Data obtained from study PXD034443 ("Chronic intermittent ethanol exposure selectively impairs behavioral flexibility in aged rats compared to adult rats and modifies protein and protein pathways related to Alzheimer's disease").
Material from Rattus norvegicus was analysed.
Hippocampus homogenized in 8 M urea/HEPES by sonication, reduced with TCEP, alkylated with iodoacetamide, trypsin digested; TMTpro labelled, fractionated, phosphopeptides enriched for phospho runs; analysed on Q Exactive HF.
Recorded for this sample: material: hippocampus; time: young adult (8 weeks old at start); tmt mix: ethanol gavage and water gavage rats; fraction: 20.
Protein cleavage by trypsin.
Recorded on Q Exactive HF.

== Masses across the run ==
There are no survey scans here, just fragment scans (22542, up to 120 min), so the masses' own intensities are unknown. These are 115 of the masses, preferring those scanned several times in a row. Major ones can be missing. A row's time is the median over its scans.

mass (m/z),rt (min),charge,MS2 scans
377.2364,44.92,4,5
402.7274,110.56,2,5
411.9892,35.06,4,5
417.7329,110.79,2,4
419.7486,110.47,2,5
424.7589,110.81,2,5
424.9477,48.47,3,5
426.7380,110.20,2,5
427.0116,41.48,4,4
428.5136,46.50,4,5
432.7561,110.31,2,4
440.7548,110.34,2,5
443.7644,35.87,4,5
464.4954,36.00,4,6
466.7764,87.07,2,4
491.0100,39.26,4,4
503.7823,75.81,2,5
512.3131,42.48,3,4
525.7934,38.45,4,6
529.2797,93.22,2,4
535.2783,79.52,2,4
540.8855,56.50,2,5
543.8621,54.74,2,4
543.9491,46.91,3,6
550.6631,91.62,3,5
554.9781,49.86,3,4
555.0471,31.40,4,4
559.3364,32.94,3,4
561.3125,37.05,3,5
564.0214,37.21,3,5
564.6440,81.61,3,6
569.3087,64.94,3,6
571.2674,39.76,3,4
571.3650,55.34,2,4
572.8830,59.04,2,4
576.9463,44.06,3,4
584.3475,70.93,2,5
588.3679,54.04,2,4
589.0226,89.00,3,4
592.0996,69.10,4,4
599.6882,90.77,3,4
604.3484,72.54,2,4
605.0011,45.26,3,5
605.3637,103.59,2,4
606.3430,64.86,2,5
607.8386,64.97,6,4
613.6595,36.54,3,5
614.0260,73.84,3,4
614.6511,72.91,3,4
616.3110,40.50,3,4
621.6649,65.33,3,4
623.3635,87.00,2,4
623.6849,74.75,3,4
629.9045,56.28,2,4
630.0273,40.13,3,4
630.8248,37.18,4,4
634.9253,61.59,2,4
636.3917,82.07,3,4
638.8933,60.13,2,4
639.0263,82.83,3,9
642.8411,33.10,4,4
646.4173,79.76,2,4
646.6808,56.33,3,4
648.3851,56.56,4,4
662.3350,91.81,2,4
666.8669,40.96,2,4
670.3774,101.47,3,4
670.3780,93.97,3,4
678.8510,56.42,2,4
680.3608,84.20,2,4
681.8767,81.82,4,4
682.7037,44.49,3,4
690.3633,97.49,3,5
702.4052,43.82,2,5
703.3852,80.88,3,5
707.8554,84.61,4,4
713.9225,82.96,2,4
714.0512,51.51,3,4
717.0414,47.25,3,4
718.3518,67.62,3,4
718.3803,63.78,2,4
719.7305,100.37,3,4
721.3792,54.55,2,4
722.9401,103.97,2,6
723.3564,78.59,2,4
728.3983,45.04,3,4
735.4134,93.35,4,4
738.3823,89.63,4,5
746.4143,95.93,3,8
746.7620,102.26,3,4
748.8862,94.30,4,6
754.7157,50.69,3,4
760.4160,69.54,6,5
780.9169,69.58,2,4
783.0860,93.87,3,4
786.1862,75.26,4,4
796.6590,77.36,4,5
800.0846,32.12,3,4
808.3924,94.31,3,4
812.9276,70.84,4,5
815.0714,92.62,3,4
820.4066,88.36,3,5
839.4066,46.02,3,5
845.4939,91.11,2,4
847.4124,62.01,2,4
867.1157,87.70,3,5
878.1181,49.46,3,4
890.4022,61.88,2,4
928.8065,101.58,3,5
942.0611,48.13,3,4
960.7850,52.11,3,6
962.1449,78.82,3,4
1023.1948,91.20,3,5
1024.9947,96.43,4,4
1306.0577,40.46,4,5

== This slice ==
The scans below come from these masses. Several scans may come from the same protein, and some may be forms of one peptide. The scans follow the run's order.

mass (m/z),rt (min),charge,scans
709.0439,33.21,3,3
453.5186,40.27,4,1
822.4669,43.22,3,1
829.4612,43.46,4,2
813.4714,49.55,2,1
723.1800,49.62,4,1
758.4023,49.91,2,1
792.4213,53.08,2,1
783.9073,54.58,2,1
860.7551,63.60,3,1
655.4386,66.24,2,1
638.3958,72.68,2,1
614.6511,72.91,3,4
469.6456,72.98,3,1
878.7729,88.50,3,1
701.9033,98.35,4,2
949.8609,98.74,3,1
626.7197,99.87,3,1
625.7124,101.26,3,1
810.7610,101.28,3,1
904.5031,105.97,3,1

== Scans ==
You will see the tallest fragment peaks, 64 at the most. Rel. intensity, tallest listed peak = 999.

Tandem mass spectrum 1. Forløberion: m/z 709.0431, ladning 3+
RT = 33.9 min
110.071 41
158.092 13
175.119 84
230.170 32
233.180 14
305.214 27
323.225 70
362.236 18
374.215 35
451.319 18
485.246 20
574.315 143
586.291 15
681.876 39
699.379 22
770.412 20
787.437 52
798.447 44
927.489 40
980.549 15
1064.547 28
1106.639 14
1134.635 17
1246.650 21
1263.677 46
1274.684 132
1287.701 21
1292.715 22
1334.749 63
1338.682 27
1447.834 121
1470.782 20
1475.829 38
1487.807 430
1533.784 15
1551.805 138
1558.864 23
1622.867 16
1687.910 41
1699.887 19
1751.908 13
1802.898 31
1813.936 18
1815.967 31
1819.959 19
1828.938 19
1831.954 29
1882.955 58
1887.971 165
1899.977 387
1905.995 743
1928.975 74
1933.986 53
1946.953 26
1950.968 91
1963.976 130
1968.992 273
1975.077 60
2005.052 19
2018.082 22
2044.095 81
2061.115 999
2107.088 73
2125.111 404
First choice: [TMTpro]-GPDGRPLHEVIM[Oxidation]EQAR
Certainty: 0.99
Assignments:
m/z 110.071: imm H
m/z 158.092: y1-17
m/z 175.119: y1
m/z 305.214: tag ion
m/z 362.236: b1
m/z 374.215: y3
m/z 485.246: y4-18
m/z 574.315: b3
m/z 586.291: y5-64
m/z 681.876: b10^2
m/z 699.379: y6-64
m/z 770.412: b5-17
m/z 787.437: b5
m/z 798.447: y7-64
m/z 927.489: y8-64
m/z 980.549: b7-17
m/z 1064.547: y9-64
m/z 1106.639: a8
m/z 1134.635: b8
m/z 1246.650: b9-17
m/z 1263.677: b9
m/z 1274.684: y11-64
m/z 1338.682: y11
m/z 1447.834: a11
m/z 1475.829: b11
m/z 1487.807: y13-64
m/z 1533.784: y13-18
m/z 1551.805: y13
m/z 1558.864: b12-64
m/z 1622.867: b12
m/z 1687.910: b13-64
m/z 1699.887: y15-64
m/z 1751.908: b13
m/z 1815.967: b14-64
m/z 1933.986: b15-17
m/z 2125.111: precursor

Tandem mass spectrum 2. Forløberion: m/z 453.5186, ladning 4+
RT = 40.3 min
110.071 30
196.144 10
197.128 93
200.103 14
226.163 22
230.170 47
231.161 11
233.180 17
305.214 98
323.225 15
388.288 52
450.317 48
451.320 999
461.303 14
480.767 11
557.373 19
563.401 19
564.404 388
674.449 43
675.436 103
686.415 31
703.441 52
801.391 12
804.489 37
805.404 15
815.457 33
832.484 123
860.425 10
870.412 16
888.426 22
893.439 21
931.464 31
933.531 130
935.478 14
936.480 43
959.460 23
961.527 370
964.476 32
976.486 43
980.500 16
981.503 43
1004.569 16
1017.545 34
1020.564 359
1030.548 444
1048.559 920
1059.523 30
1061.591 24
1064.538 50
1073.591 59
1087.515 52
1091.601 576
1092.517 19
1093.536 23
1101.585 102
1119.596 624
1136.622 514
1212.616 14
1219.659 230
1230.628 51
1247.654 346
First choice: [TMTpro]-RLEEESAQLK[TMTpro]
Certainty: 0.99
Assignments:
m/z 200.103: internal AQ
m/z 226.163: y1^2
m/z 231.161: b1^2
m/z 305.214: tag ion
m/z 451.320: y1
m/z 557.373: b2-17
m/z 564.404: y2
m/z 674.449: y3-18
m/z 686.415: b3-17
m/z 703.441: b3
m/z 804.489: a4
m/z 815.457: b4-17
m/z 832.484: b4
m/z 933.531: a5
m/z 961.527: b5
m/z 1020.564: a6
m/z 1030.548: b6-18
m/z 1048.559: b6
m/z 1091.601: a7
m/z 1101.585: b7-18
m/z 1119.596: b7
m/z 1219.659: y8-18
m/z 1230.628: b8-17
m/z 1247.654: b8

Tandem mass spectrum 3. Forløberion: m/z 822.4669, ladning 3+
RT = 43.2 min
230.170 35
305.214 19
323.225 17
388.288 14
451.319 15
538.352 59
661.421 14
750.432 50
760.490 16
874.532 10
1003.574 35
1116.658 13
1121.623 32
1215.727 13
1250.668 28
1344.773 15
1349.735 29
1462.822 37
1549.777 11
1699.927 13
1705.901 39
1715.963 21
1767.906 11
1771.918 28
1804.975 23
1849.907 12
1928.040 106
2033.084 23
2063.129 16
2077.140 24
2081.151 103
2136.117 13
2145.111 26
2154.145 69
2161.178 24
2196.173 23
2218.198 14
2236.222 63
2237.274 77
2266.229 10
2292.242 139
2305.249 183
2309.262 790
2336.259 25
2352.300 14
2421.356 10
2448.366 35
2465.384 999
First choice: IDK[TMTpro]VNEIVETNRPDSK[TMTpro]
Certainty: 0.99
Assignments:
m/z 305.214: tag ion
m/z 451.319: y1
m/z 538.352: y2
m/z 661.421: b3
m/z 750.432: y4
m/z 760.490: b4
m/z 874.532: b5
m/z 1003.574: b6
m/z 1116.658: b7
m/z 1121.623: y7
m/z 1215.727: b8
m/z 1250.668: y8
m/z 1344.773: b9
m/z 1349.735: y9
m/z 1462.822: y10
m/z 1705.901: y12
m/z 1715.963: b12
m/z 1804.975: y13
m/z 1928.040: b14
m/z 2237.274: y14
m/z 2352.300: y15
m/z 2465.384: precursor

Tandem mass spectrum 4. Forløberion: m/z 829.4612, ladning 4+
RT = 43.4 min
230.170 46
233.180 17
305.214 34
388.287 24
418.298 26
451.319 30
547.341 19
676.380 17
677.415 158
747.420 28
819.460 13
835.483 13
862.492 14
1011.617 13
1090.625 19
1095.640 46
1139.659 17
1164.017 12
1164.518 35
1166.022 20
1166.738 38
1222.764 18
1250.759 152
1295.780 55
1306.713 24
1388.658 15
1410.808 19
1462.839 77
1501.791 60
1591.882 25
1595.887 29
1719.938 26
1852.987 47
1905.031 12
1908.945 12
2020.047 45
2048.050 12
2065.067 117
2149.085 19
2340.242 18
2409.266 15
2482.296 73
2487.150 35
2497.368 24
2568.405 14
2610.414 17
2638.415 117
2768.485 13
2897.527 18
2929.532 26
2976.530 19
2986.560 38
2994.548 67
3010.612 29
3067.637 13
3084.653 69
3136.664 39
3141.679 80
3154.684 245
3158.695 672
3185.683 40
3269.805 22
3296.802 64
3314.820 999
First choice: [TMTpro]-LEEAAK[TMTpro]PDEQGQDEGK[TMTpro]PEK[TMTpro]
Certainty: 0.99
Assignments:
m/z 305.214: tag ion
m/z 418.298: b1
m/z 451.319: y1
m/z 547.341: b2
m/z 676.380: b3
m/z 677.415: y3
m/z 747.420: b4
m/z 1166.738: y5
m/z 1222.764: a6
m/z 1250.759: b6
m/z 1295.780: y6
m/z 1410.808: y7
m/z 1462.839: b8
m/z 1591.882: b9
m/z 1595.887: y9
m/z 1719.938: b10
m/z 1852.987: y11
m/z 1905.031: b12
m/z 2020.047: b13
m/z 2048.050: y13-17
m/z 2065.067: y13
m/z 2149.085: b14
m/z 2497.368: y14
m/z 2568.405: y15
m/z 2610.414: a16
m/z 2638.415: b16
m/z 2768.485: y17
m/z 2897.527: y18
m/z 3314.820: precursor

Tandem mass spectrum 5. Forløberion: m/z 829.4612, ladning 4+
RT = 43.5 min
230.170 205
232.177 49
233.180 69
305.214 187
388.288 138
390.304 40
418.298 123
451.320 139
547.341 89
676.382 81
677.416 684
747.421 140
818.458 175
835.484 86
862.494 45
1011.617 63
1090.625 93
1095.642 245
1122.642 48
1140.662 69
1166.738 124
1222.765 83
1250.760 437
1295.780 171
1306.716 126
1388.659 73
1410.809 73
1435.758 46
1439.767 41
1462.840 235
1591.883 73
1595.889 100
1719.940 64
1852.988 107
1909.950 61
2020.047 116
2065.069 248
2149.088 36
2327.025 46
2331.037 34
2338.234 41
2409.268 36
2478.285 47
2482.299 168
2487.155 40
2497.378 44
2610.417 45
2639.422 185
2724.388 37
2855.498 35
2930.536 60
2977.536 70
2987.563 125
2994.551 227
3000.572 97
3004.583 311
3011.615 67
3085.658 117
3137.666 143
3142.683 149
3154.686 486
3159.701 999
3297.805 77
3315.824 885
Same precursor as scan 4 and at about the same time. The peaks in common include that scan's y3, y5, y6, y7, y9, y11, y13 and y14.
First choice: [TMTpro]-LEEAAK[TMTpro]PDEQGQDEGK[TMTpro]PEK[TMTpro]
Certainty: 0.99
Assignments:
m/z 305.214: tag ion
m/z 390.304: a1
m/z 418.298: b1
m/z 451.320: y1
m/z 547.341: b2
m/z 676.382: b3
m/z 677.416: y3
m/z 747.421: b4
m/z 818.458: b5
m/z 1166.738: y5
m/z 1222.765: a6
m/z 1250.760: b6
m/z 1295.780: y6
m/z 1410.809: y7
m/z 1462.840: b8
m/z 1591.883: b9
m/z 1595.889: y9
m/z 1719.940: b10
m/z 1852.988: y11
m/z 2020.047: b13
m/z 2065.069: y13
m/z 2149.088: b14
m/z 2497.378: y14

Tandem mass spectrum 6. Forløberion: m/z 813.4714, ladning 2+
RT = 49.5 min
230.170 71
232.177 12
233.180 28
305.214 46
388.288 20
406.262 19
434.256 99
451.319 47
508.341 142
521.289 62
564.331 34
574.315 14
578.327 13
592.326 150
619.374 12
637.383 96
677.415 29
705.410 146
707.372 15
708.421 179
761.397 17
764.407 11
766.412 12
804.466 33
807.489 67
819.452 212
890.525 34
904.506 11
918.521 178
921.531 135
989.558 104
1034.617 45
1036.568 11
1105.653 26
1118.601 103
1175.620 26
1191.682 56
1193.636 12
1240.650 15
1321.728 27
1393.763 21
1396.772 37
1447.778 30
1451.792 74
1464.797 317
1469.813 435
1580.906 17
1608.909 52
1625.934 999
First choice: [TMTpro]-ESAINVAEGK[TMTpro]
Certainty: 0.99
Assignments:
m/z 305.214: tag ion
m/z 406.262: a1
m/z 434.256: b1
m/z 451.319: y1
m/z 508.341: y2
m/z 521.289: b2
m/z 564.331: a3
m/z 574.315: b3-18
m/z 592.326: b3
m/z 619.374: y3-18
m/z 637.383: y3
m/z 677.415: a4
m/z 705.410: b4
m/z 708.421: y4
m/z 804.466: precursor-18^2
m/z 807.489: y5
m/z 819.452: b5
m/z 890.525: a6
m/z 904.506: y6-17
m/z 918.521: b6
m/z 921.531: y6
m/z 989.558: b7
m/z 1034.617: y7
m/z 1105.653: y8
m/z 1118.601: b8
m/z 1175.620: b9
m/z 1625.934: precursor

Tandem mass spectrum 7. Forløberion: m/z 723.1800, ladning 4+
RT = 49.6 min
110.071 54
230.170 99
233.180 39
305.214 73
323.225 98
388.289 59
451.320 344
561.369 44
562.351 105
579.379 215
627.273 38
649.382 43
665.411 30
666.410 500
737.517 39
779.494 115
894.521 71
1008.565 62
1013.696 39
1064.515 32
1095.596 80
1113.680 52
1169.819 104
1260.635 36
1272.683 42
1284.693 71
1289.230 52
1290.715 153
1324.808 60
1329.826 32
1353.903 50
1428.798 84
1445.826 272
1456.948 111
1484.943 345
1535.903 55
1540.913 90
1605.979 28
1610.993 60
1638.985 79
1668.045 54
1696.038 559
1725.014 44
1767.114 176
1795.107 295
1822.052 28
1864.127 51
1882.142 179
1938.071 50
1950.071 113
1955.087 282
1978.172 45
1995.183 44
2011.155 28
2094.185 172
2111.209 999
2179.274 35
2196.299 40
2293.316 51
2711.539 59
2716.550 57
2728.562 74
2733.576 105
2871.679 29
First choice: [TMTpro]-K[TMTpro]K[TMTpro]PSMPNVSNDLSQK[TMTpro]
Certainty: 0.99
Assignments:
m/z 305.214: tag ion
m/z 451.320: y1
m/z 561.369: y2-18
m/z 562.351: y2-17
m/z 579.379: y2
m/z 627.273: internal PNVSND
m/z 649.382: y3-17
m/z 666.410: y3
m/z 737.517: b1
m/z 779.494: y4
m/z 894.521: y5
m/z 1008.565: y6
m/z 1095.596: y7
m/z 1169.819: b2
m/z 1353.903: b4
m/z 1456.948: a5
m/z 1484.943: b5
m/z 1668.045: a7
m/z 1696.038: b7
m/z 1767.114: a8
m/z 1795.107: b8
m/z 1864.127: b9-18
m/z 1882.142: b9
m/z 1978.172: b10-18
m/z 2094.185: b11-17
m/z 2111.209: b11
m/z 2293.316: b13-18

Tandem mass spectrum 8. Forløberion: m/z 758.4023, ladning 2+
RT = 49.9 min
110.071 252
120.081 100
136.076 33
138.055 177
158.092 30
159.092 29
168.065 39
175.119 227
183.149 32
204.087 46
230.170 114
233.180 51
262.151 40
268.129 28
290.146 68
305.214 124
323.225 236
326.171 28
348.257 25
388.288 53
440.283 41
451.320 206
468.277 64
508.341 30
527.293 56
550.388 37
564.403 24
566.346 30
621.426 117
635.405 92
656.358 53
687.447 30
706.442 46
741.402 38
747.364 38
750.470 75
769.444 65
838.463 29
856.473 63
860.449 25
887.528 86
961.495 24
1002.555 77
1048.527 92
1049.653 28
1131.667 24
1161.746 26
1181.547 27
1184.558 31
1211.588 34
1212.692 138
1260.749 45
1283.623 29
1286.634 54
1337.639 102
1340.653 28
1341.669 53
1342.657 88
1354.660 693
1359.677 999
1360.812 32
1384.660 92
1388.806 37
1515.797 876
First choice: [TMTpro]-YSTISLQEDR
Certainty: 0.90
Assignments:
m/z 136.076: imm Y
m/z 158.092: y1-17
m/z 175.119: y1
m/z 290.146: y2
m/z 305.214: tag ion
m/z 440.283: a1
m/z 468.277: b1
m/z 656.358: b3
m/z 747.364: y6
m/z 769.444: b4
m/z 838.463: b5-18
m/z 856.473: b5
m/z 860.449: y7
m/z 961.495: y8
m/z 1048.527: y9
m/z 1515.797: precursor

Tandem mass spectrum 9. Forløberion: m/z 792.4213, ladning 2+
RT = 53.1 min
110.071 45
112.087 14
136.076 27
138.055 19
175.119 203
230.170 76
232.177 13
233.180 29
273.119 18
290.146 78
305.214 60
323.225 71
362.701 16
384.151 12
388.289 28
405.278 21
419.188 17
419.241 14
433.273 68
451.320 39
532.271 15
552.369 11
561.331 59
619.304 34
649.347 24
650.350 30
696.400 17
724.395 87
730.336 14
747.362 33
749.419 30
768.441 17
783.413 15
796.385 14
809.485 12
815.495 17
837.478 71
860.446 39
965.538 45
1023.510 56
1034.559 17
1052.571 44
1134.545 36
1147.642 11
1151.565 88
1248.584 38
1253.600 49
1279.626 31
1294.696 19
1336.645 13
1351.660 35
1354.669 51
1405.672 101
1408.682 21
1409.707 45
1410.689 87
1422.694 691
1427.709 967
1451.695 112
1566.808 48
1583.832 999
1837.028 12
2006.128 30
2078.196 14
First choice: [TMTpro]-QQYLQSIEDR
Certainty: 0.99
Assignments:
m/z 112.087: imm R-17
m/z 136.076: imm Y
m/z 175.119: y1
m/z 273.119: y2-17
m/z 290.146: y2
m/z 305.214: tag ion
m/z 405.278: a1
m/z 419.188: y3
m/z 433.273: b1
m/z 532.271: y4
m/z 561.331: b2
m/z 619.304: y5
m/z 696.400: a3
m/z 724.395: b3
m/z 730.336: y6-17
m/z 747.362: y6
m/z 783.413: precursor-18^2
m/z 809.485: a4
m/z 837.478: b4
m/z 860.446: y7
m/z 965.538: b5
m/z 1023.510: y8
m/z 1034.559: b6-18
m/z 1052.571: b6
m/z 1134.545: y9-17
m/z 1147.642: b7-18
m/z 1151.565: y9
m/z 1294.696: b8
m/z 1583.832: precursor

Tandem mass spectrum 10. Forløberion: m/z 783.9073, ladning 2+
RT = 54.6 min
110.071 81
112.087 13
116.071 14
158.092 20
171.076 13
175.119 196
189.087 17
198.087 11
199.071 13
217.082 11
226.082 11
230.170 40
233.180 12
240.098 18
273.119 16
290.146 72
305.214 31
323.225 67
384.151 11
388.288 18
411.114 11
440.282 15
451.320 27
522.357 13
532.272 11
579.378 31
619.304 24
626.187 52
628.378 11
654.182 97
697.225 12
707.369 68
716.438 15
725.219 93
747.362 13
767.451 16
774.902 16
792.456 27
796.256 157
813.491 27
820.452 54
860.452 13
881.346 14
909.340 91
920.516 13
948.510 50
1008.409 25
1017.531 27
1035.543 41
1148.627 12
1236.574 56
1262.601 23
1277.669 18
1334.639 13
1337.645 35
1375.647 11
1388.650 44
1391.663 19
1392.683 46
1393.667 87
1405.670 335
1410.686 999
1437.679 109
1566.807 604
First choice: [TMTpro]-Q[Ammonia-loss]QYLQSIEDR
Certainty: 0.35
Runners-up: [TMTpro]-QQ[Ammonia-loss]YLQSIEDR (prob. 0.35)
The site of the modification is ambiguous.
Assignments under the best match:
m/z 112.087: imm R-17
m/z 158.092: y1-17
m/z 175.119: y1
m/z 273.119: y2-17
m/z 290.146: y2
m/z 305.214: tag ion
m/z 532.272: y4
m/z 619.304: y5
m/z 707.369: b3
m/z 747.362: y6
m/z 774.902: precursor-18^2
m/z 792.456: a4
m/z 820.452: b4
m/z 860.452: y7
m/z 920.516: a5
m/z 948.510: b5
m/z 1017.531: b6-18
m/z 1035.543: b6
m/z 1148.627: b7
m/z 1277.669: b8
m/z 1566.807: precursor

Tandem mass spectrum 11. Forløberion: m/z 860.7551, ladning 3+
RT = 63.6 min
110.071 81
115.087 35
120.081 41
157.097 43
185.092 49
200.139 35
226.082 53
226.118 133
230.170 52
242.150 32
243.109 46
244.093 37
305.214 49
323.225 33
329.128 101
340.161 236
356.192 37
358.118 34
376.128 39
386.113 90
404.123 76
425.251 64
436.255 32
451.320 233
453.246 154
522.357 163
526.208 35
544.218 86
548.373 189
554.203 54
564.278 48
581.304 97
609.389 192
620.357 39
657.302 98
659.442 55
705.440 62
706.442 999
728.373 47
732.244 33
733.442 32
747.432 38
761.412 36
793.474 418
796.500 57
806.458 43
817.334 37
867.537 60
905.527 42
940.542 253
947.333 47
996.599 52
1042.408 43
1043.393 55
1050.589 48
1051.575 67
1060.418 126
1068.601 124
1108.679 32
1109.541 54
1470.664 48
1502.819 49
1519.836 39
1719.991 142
First choice: ENC[Carbamidomethyl]PAC[Carbamidomethyl]SQLPQNIQFSPSAK[TMTpro]
Certainty: 0.99
Assignments:
m/z 120.081: imm F
m/z 157.097: internal SP-28
m/z 185.092: internal SP
m/z 226.082: b2-18
m/z 226.118: internal PQ
m/z 242.150: internal QL
m/z 243.109: internal QN
m/z 244.093: b2
m/z 305.214: tag ion
m/z 329.128: internal C[Carbamidomethyl]PA
m/z 340.161: internal PQN
m/z 356.192: internal QNI
m/z 376.128: a3
m/z 386.113: b3-18
m/z 404.123: b3
m/z 451.320: y1
m/z 453.246: internal LPQN
m/z 522.357: y2
m/z 544.218: internal PAC[Carbamidomethyl]SQ
m/z 554.203: b5-18
m/z 581.304: internal PQNIQ
m/z 609.389: y3
m/z 657.302: internal PAC[Carbamidomethyl]SQL
m/z 706.442: y4
m/z 728.373: internal PQNIQF
m/z 732.244: b6
m/z 793.474: y5
m/z 940.542: y6
m/z 947.333: b8
m/z 1042.408: b9-18
m/z 1043.393: b9-17
m/z 1050.589: y7-18
m/z 1051.575: y7-17
m/z 1060.418: b9
m/z 1068.601: y7
m/z 1502.819: y11-18

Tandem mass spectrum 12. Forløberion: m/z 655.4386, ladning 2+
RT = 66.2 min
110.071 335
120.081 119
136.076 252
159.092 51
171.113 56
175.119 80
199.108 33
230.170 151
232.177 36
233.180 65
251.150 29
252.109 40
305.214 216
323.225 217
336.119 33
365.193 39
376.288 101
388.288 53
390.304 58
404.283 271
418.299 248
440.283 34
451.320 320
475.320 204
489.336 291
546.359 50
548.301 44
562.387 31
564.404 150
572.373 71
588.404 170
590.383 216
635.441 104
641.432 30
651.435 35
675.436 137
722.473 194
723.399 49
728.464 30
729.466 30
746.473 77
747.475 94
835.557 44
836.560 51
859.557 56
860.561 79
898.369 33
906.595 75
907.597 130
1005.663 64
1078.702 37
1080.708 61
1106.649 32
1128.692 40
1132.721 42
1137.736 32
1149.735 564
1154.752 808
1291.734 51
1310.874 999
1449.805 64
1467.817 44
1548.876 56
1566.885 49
First choice: [TMTpro]-VALSALK[TMTpro]
Certainty: 0.99
Assignments:
m/z 305.214: tag ion
m/z 376.288: a1
m/z 404.283: b1
m/z 451.320: y1
m/z 475.320: b2
m/z 564.404: y2
m/z 588.404: b3
m/z 635.441: y3
m/z 675.436: b4
m/z 722.473: y4
m/z 728.464: b5-18
m/z 746.473: b5
m/z 835.557: y5
m/z 859.557: b6
m/z 906.595: y6

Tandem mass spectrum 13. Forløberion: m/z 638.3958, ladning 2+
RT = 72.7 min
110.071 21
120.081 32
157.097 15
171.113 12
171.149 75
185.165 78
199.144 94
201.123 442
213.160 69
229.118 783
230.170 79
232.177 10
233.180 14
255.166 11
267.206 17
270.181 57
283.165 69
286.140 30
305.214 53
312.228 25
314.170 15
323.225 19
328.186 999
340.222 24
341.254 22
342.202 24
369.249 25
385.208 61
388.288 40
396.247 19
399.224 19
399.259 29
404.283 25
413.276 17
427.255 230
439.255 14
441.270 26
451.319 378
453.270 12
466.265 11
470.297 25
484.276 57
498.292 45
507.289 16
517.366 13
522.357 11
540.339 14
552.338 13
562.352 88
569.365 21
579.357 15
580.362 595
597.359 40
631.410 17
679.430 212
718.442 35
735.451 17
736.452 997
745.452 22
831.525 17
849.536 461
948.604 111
First choice: not identified

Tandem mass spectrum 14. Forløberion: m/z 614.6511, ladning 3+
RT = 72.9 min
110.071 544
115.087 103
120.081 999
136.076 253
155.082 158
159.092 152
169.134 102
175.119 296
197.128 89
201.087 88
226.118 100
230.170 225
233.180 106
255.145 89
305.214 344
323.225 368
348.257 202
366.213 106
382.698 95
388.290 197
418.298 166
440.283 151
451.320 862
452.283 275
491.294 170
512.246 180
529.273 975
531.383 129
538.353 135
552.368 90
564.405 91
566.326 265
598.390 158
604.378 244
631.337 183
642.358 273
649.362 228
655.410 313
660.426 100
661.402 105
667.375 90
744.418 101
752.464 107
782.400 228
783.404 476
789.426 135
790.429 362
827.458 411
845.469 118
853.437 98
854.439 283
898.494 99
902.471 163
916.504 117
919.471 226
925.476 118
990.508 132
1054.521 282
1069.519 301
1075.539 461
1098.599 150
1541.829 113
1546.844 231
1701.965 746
First choice: [TMTpro]-FNTDAAEFIPQER
Certainty: 0.99
Assignments:
m/z 120.081: imm F
m/z 175.119: y1
m/z 305.214: tag ion
m/z 452.283: b1
m/z 512.246: y4-17
m/z 529.273: y4
m/z 566.326: b2
m/z 642.358: y5
m/z 649.362: b3-18
m/z 667.375: b3
m/z 782.400: b4
m/z 789.426: y6
m/z 853.437: b5

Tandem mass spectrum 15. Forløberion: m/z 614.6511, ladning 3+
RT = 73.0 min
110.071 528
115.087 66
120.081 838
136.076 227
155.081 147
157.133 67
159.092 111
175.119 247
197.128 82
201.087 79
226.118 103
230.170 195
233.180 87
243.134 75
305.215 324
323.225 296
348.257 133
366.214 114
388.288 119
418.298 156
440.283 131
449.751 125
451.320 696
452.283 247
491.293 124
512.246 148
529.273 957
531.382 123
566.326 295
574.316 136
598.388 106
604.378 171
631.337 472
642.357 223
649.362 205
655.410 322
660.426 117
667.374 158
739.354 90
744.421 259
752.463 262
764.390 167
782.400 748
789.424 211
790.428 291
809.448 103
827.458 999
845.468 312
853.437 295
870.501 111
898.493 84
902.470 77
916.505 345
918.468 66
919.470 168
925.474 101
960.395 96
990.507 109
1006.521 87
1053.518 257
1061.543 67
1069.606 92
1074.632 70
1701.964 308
Same precursor as scan 14 and at about the same time. The peaks in common include that scan's b2, b3, b4, b5, y1, y4, y5 and y6.
First choice: [TMTpro]-FNTDAAEFIPQER
Certainty: 0.99
Assignments:
m/z 120.081: imm F
m/z 175.119: y1
m/z 305.215: tag ion
m/z 452.283: b1
m/z 512.246: y4-17
m/z 529.273: y4
m/z 566.326: b2
m/z 642.357: y5
m/z 649.362: b3-18
m/z 667.374: b3
m/z 764.390: b4-18
m/z 782.400: b4
m/z 789.424: y6
m/z 853.437: b5
m/z 918.468: y7
m/z 1053.518: b7

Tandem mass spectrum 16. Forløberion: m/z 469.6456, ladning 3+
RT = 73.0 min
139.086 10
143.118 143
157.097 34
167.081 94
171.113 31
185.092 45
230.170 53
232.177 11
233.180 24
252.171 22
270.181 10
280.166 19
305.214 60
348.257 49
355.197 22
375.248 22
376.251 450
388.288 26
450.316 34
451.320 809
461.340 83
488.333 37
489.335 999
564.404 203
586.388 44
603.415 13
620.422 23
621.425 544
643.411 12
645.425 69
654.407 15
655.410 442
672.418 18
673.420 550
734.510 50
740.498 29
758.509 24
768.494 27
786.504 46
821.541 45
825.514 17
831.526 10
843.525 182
First choice: [TMTpro]-AIPSLGLK[TMTpro]
Certainty: 0.99
Assignments:
m/z 143.118: internal LG-28
m/z 157.097: internal PS-28
m/z 167.081: internal PS-18
m/z 171.113: internal LG
m/z 185.092: internal PS
m/z 305.214: tag ion
m/z 348.257: a1
m/z 355.197: internal PSLG
m/z 376.251: b1
m/z 451.320: y1
m/z 461.340: a2
m/z 489.335: b2
m/z 564.404: y2
m/z 586.388: b3
m/z 603.415: y3-18
m/z 621.425: y3
m/z 645.425: a4
m/z 655.410: b4-18
m/z 673.420: b4
m/z 734.510: y4
m/z 758.509: a5
m/z 768.494: b5-18
m/z 786.504: b5
m/z 821.541: y5
m/z 825.514: b6-18
m/z 843.525: b6

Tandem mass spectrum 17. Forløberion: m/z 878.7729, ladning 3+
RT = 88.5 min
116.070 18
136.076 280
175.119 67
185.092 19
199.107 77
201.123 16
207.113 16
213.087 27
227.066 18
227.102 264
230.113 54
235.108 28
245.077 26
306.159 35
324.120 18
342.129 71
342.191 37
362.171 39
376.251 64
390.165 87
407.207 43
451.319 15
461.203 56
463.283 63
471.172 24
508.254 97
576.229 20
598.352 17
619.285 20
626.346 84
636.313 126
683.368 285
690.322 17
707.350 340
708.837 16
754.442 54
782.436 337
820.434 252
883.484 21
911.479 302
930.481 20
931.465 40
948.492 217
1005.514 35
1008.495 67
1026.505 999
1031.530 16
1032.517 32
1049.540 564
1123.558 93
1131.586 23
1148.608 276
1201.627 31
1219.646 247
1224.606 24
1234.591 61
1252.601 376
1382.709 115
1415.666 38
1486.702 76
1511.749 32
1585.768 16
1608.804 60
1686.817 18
First choice: [TMTpro]-ASYGVEDPEYAVTQLAQTTMR
Certainty: 0.99
Assignments:
m/z 136.076: imm Y
m/z 175.119: y1
m/z 185.092: internal DP-28
m/z 199.107: internal PE-28
m/z 201.123: internal VT
m/z 207.113: internal YA-28
m/z 213.087: internal DP
m/z 227.066: internal ED-18
m/z 227.102: internal PE
m/z 230.113: internal TQ
m/z 235.108: internal YA
m/z 245.077: internal ED
m/z 306.159: y2
m/z 324.120: internal EDP-18
m/z 342.129: internal EDP
m/z 376.251: b1
m/z 390.165: internal PEY
m/z 407.207: y3
m/z 461.203: internal PEYA
m/z 463.283: b2
m/z 471.172: internal EDPE
m/z 508.254: y4
m/z 598.352: a3
m/z 619.285: y5-17
m/z 626.346: b3
m/z 636.313: y5
m/z 683.368: b4
m/z 690.322: y6-17
m/z 707.350: y6
m/z 754.442: a5
m/z 782.436: b5
m/z 820.434: y7
m/z 883.484: a6
m/z 911.479: b6
m/z 930.481: y8-18
m/z 931.465: y8-17
m/z 948.492: y8
m/z 1008.495: b7-18
m/z 1026.505: b7
m/z 1031.530: y9-18
m/z 1032.517: y9-17
m/z 1049.540: y9
m/z 1123.558: b8
m/z 1131.586: y10-17
m/z 1148.608: y10
m/z 1201.627: y11-18
m/z 1219.646: y11
m/z 1224.606: a9
m/z 1234.591: b9-18
m/z 1252.601: b9
m/z 1382.709: y12
m/z 1415.666: b10
m/z 1486.702: b11
m/z 1511.749: y13
m/z 1585.768: b12
m/z 1608.804: y14
m/z 1686.817: b13

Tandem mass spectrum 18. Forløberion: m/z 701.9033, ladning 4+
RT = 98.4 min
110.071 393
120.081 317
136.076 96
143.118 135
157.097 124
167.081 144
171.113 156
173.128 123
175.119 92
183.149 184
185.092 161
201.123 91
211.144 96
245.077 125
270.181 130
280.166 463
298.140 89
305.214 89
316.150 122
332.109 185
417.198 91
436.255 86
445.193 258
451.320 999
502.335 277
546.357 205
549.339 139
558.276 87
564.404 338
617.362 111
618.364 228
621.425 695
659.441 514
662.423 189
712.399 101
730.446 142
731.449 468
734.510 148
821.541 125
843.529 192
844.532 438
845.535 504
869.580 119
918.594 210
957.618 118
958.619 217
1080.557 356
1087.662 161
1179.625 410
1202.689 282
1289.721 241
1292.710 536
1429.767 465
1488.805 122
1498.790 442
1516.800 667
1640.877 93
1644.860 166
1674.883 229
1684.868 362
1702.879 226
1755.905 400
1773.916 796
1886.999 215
Against scan 16, this peptide measures about 1397.67 Da heavier. Recurring here: that scan's y1, y2, y3, y4 and y5. Shifted by that mass: scan 16's b1 to 1773.916 (b13 here), b2 to 1886.999 (b14 here).
First choice: [TMTpro]-MLISSEDVLHSWAIPSLGLK[TMTpro]
Certainty: 0.99
Assignments:
m/z 110.071: imm H
m/z 143.118: internal LG-28
m/z 157.097: internal PS-28
m/z 167.081: internal PS-18
m/z 171.113: internal LG
m/z 173.128: internal IS-28
m/z 183.149: internal IP-28
m/z 185.092: internal PS
m/z 201.123: internal IS
m/z 211.144: internal IP
m/z 245.077: internal ED
m/z 305.214: tag ion
m/z 332.109: internal SED
m/z 417.198: internal ISSE
m/z 436.255: b1
m/z 451.320: y1
m/z 549.339: b2
m/z 564.404: y2
m/z 621.425: y3
m/z 662.423: b3
m/z 731.449: b4-18
m/z 734.510: y4
m/z 821.541: y5
m/z 918.594: y6
m/z 1080.557: b7
m/z 1179.625: b8
m/z 1292.710: b9
m/z 1429.767: b10
m/z 1488.805: a11
m/z 1498.790: b11-18
m/z 1516.800: b11
m/z 1674.883: a12
m/z 1684.868: b12-18
m/z 1702.879: b12
m/z 1755.905: b13-18
m/z 1773.916: b13
m/z 1886.999: b14

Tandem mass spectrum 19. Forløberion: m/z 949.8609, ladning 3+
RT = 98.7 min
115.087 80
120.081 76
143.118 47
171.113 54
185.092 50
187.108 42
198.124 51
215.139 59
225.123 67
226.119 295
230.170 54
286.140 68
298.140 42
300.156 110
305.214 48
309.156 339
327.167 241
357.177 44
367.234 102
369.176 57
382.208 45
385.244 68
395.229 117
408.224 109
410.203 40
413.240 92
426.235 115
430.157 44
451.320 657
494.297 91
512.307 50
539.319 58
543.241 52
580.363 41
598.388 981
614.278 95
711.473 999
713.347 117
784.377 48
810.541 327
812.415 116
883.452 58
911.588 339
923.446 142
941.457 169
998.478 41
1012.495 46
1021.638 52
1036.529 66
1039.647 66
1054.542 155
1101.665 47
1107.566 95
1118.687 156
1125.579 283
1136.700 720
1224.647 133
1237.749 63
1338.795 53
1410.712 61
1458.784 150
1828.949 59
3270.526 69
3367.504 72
First choice: ELGLVDGQELAVADVTTPQTVLFK[TMTpro]
Certainty: 0.99
Assignments:
m/z 120.081: imm F
m/z 143.118: internal LG-28
m/z 171.113: internal LG
m/z 198.124: internal PQ-28
m/z 215.139: a2
m/z 225.123: b2-18
m/z 226.119: internal PQ
m/z 286.140: internal VAD
m/z 300.156: b3
m/z 305.214: tag ion
m/z 309.156: internal TPQ-18
m/z 327.167: internal TPQ
m/z 357.177: internal AVAD
m/z 385.244: a4
m/z 395.229: b4-18
m/z 413.240: b4
m/z 426.235: internal PQTV
m/z 430.157: internal DGQE
m/z 451.320: y1
m/z 494.297: b5-18
m/z 512.307: b5
m/z 539.319: internal PQTVL
m/z 598.388: y2
m/z 711.473: y3
m/z 810.541: y4
m/z 812.415: b8
m/z 911.588: y5
m/z 923.446: b9-18
m/z 941.457: b9
m/z 1021.638: y6-18
m/z 1036.529: b10-18
m/z 1039.647: y6
m/z 1054.542: b10
m/z 1107.566: b11-18
m/z 1118.687: y7-18
m/z 1125.579: b11
m/z 1136.700: y7
m/z 1224.647: b12
m/z 1237.749: y8
m/z 1338.795: y9
m/z 1410.712: b14

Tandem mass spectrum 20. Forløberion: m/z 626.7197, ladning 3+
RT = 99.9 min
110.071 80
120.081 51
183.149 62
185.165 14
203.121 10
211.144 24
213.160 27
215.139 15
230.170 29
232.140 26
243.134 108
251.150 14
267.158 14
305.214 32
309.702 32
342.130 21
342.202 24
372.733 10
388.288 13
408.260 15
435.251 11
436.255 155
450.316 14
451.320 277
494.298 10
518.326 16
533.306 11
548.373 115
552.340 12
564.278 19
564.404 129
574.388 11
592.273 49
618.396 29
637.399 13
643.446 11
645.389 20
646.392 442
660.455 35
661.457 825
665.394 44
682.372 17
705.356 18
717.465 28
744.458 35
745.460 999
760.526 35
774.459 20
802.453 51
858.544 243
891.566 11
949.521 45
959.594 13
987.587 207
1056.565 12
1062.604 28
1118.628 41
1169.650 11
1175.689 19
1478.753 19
First choice: [TMTpro]-MPIVLEMVPLK[TMTpro]
Certainty: 0.99
Assignments:
m/z 183.149: internal PI-28
m/z 185.165: internal IV-28
m/z 211.144: internal PI
m/z 213.160: internal IV
m/z 215.139: internal LE-28
m/z 243.134: internal LE
m/z 305.214: tag ion
m/z 342.202: internal VLE
m/z 408.260: a1
m/z 436.255: b1
m/z 451.320: y1
m/z 533.306: b2
m/z 552.340: internal PIVLE
m/z 564.404: y2
m/z 618.396: a3
m/z 643.446: y3-18
m/z 646.392: b3
m/z 661.457: y3
m/z 717.465: a4
m/z 745.460: b4
m/z 760.526: y4
m/z 858.544: b5
m/z 891.566: y5
m/z 959.594: a6
m/z 987.587: b6
m/z 1118.628: b7

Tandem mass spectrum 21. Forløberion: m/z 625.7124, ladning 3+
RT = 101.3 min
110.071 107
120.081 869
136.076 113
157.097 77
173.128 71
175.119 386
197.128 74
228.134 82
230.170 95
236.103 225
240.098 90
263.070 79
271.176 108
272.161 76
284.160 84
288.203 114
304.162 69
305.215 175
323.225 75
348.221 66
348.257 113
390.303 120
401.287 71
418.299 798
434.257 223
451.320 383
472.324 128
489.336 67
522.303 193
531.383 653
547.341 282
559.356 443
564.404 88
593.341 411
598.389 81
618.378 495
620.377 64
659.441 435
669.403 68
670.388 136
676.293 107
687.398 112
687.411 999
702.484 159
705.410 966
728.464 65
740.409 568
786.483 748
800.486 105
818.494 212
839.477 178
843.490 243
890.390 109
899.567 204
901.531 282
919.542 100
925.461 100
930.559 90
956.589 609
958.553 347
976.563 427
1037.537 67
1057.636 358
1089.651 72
First choice: unassigned

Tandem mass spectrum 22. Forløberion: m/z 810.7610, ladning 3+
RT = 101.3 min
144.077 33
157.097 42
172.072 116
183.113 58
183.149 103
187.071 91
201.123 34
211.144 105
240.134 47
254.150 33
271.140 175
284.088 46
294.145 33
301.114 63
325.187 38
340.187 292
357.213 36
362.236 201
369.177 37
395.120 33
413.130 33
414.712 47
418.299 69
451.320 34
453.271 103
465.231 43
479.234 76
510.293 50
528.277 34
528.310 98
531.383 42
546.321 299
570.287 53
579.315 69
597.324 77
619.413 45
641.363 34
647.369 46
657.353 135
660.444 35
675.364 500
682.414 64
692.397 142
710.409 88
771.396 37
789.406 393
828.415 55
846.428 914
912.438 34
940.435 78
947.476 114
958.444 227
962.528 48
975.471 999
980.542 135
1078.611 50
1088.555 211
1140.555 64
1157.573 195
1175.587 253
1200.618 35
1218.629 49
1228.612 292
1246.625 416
First choice: [TMTpro]-GPSENGELSAPLELGSLVNGVS
Certainty: 0.85
Assignments:
m/z 144.077: internal NG-28
m/z 157.097: internal GV
m/z 172.072: internal NG
m/z 183.113: internal LS-18
m/z 183.149: internal PL-28
m/z 187.071: internal GE
m/z 201.123: internal LS
m/z 211.144: internal PL
m/z 271.140: internal VNG
m/z 301.114: internal ENG
m/z 340.187: internal PLE
m/z 357.213: internal GSLV
m/z 362.236: b1
m/z 453.271: internal PLEL
m/z 510.293: internal PLELG
m/z 528.310: b3-18
m/z 546.321: b3
m/z 597.324: internal PLELGS
m/z 647.369: a4
m/z 657.353: b4-18
m/z 675.364: b4
m/z 771.396: b5-18
m/z 789.406: b5
m/z 828.415: b6-18
m/z 846.428: b6
m/z 947.476: a7
m/z 958.444: b7-17
m/z 975.471: b7
m/z 1088.555: b8
m/z 1157.573: b9-18
m/z 1175.587: b9
m/z 1218.629: a10
m/z 1228.612: b10-18
m/z 1246.625: b10

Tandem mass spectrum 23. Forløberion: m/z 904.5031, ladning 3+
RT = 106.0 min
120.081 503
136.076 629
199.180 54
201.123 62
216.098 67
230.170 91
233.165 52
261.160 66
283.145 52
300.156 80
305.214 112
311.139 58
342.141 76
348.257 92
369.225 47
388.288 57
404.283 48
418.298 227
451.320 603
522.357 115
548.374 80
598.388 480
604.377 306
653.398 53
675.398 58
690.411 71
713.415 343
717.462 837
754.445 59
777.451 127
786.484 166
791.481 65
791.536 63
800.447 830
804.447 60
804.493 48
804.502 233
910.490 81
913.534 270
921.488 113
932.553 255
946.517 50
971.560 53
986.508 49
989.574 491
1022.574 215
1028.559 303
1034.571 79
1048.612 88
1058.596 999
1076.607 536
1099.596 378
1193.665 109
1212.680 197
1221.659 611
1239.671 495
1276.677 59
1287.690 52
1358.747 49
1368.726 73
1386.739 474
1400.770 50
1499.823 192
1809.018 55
First choice: [TMTpro]-LWISQGSYFLIADISDFK[TMTpro]
Certainty: 0.99
Assignments:
m/z 120.081: imm F
m/z 136.076: imm Y
m/z 201.123: internal IS
m/z 216.098: internal SQ
m/z 233.165: internal FL-28
m/z 261.160: internal FL
m/z 283.145: internal YF-28
m/z 300.156: internal IAD
m/z 305.214: tag ion
m/z 311.139: internal YF
m/z 418.298: b1
m/z 451.320: y1
m/z 598.388: y2
m/z 604.377: b2
m/z 713.415: y3
m/z 717.462: b3
m/z 786.484: b4-18
m/z 800.447: y4
m/z 804.493: b4
m/z 913.534: y5
m/z 932.553: b5
m/z 971.560: b6-18
m/z 989.574: b6
m/z 1028.559: y6
m/z 1048.612: a7
m/z 1058.596: b7-18
m/z 1076.607: b7
m/z 1099.596: y7
m/z 1212.680: y8
m/z 1221.659: b8-18
m/z 1239.671: b8
m/z 1358.747: a9
m/z 1368.726: b9-18
m/z 1386.739: b9
m/z 1499.823: b10

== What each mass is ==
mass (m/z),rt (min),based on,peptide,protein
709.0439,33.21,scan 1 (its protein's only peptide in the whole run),[TMTpro]-GPDGRPLHEVIM[Oxidation]EQAR,Ndufaf1 (rests on one peptide)
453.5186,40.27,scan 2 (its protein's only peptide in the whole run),[TMTpro]-RLEEESAQLK[TMTpro],Rabgap1 (rests on one peptide)
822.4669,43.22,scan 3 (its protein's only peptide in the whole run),IDK[TMTpro]VNEIVETNRPDSK[TMTpro],Psmd6 (rests on one peptide)
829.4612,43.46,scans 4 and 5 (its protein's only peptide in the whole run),[TMTpro]-LEEAAK[TMTpro]PDEQGQDEGK[TMTpro]PEK[TMTpro],Tceal6 (rests on one peptide)
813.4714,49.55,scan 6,[TMTpro]-ESAINVAEGK[TMTpro],Stoml2
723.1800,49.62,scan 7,[TMTpro]-K[TMTpro]K[TMTpro]PSMPNVSNDLSQK[TMTpro],Crebbp
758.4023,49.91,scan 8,[TMTpro]-YSTISLQEDR,Hycc2
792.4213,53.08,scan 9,[TMTpro]-QQYLQSIEDR,Sdhb
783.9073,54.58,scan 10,[TMTpro]-Q[Ammonia-loss]QYLQSIEDR (only a guess),"Sdhb, if the peptide is right"
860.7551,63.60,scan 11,ENC[Carbamidomethyl]PAC[Carbamidomethyl]SQLPQNIQFSPSAK[TMTpro],Uba3
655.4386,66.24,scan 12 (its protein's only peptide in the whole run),[TMTpro]-VALSALK[TMTpro],Rhof (rests on one peptide)
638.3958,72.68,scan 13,no label,-
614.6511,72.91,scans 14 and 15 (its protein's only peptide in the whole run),[TMTpro]-FNTDAAEFIPQER,Nfx1 (rests on one peptide)
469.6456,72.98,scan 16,[TMTpro]-AIPSLGLK[TMTpro],a variant or close relative of Mt-co2
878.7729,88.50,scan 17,[TMTpro]-ASYGVEDPEYAVTQLAQTTMR,Stoml2
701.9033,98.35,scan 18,[TMTpro]-MLISSEDVLHSWAIPSLGLK[TMTpro],a variant or close relative of Mt-co2
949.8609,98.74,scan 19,ELGLVDGQELAVADVTTPQTVLFK[TMTpro],Uba3
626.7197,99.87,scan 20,[TMTpro]-MPIVLEMVPLK[TMTpro],Mt-co2
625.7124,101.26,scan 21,no label,-
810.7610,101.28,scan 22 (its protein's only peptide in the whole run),[TMTpro]-GPSENGELSAPLELGSLVNGVS,Fxr2 (rests on one peptide)
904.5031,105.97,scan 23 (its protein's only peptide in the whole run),[TMTpro]-LWISQGSYFLIADISDFK[TMTpro],Kyat1 (rests on one peptide)

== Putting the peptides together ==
- Scans 6 and 17: 2 peptides of Stomatin-like protein 2, mitochondrial (Stoml2, Q4FZT0). These scans cover residues 115-135 and 212-221 of its 353 residues.
- Scans 11 and 19: 2 peptides of NEDD8-activating enzyme E1 catalytic subunit (Uba3, Q99MI7). These scans cover residues 362-381 and 435-458 of its 462 residues.
- Scans 16, 18 and 20: 3 peptides of Cytochrome c oxidase subunit 2 (Mt-co2, P00406) or of its close relatives.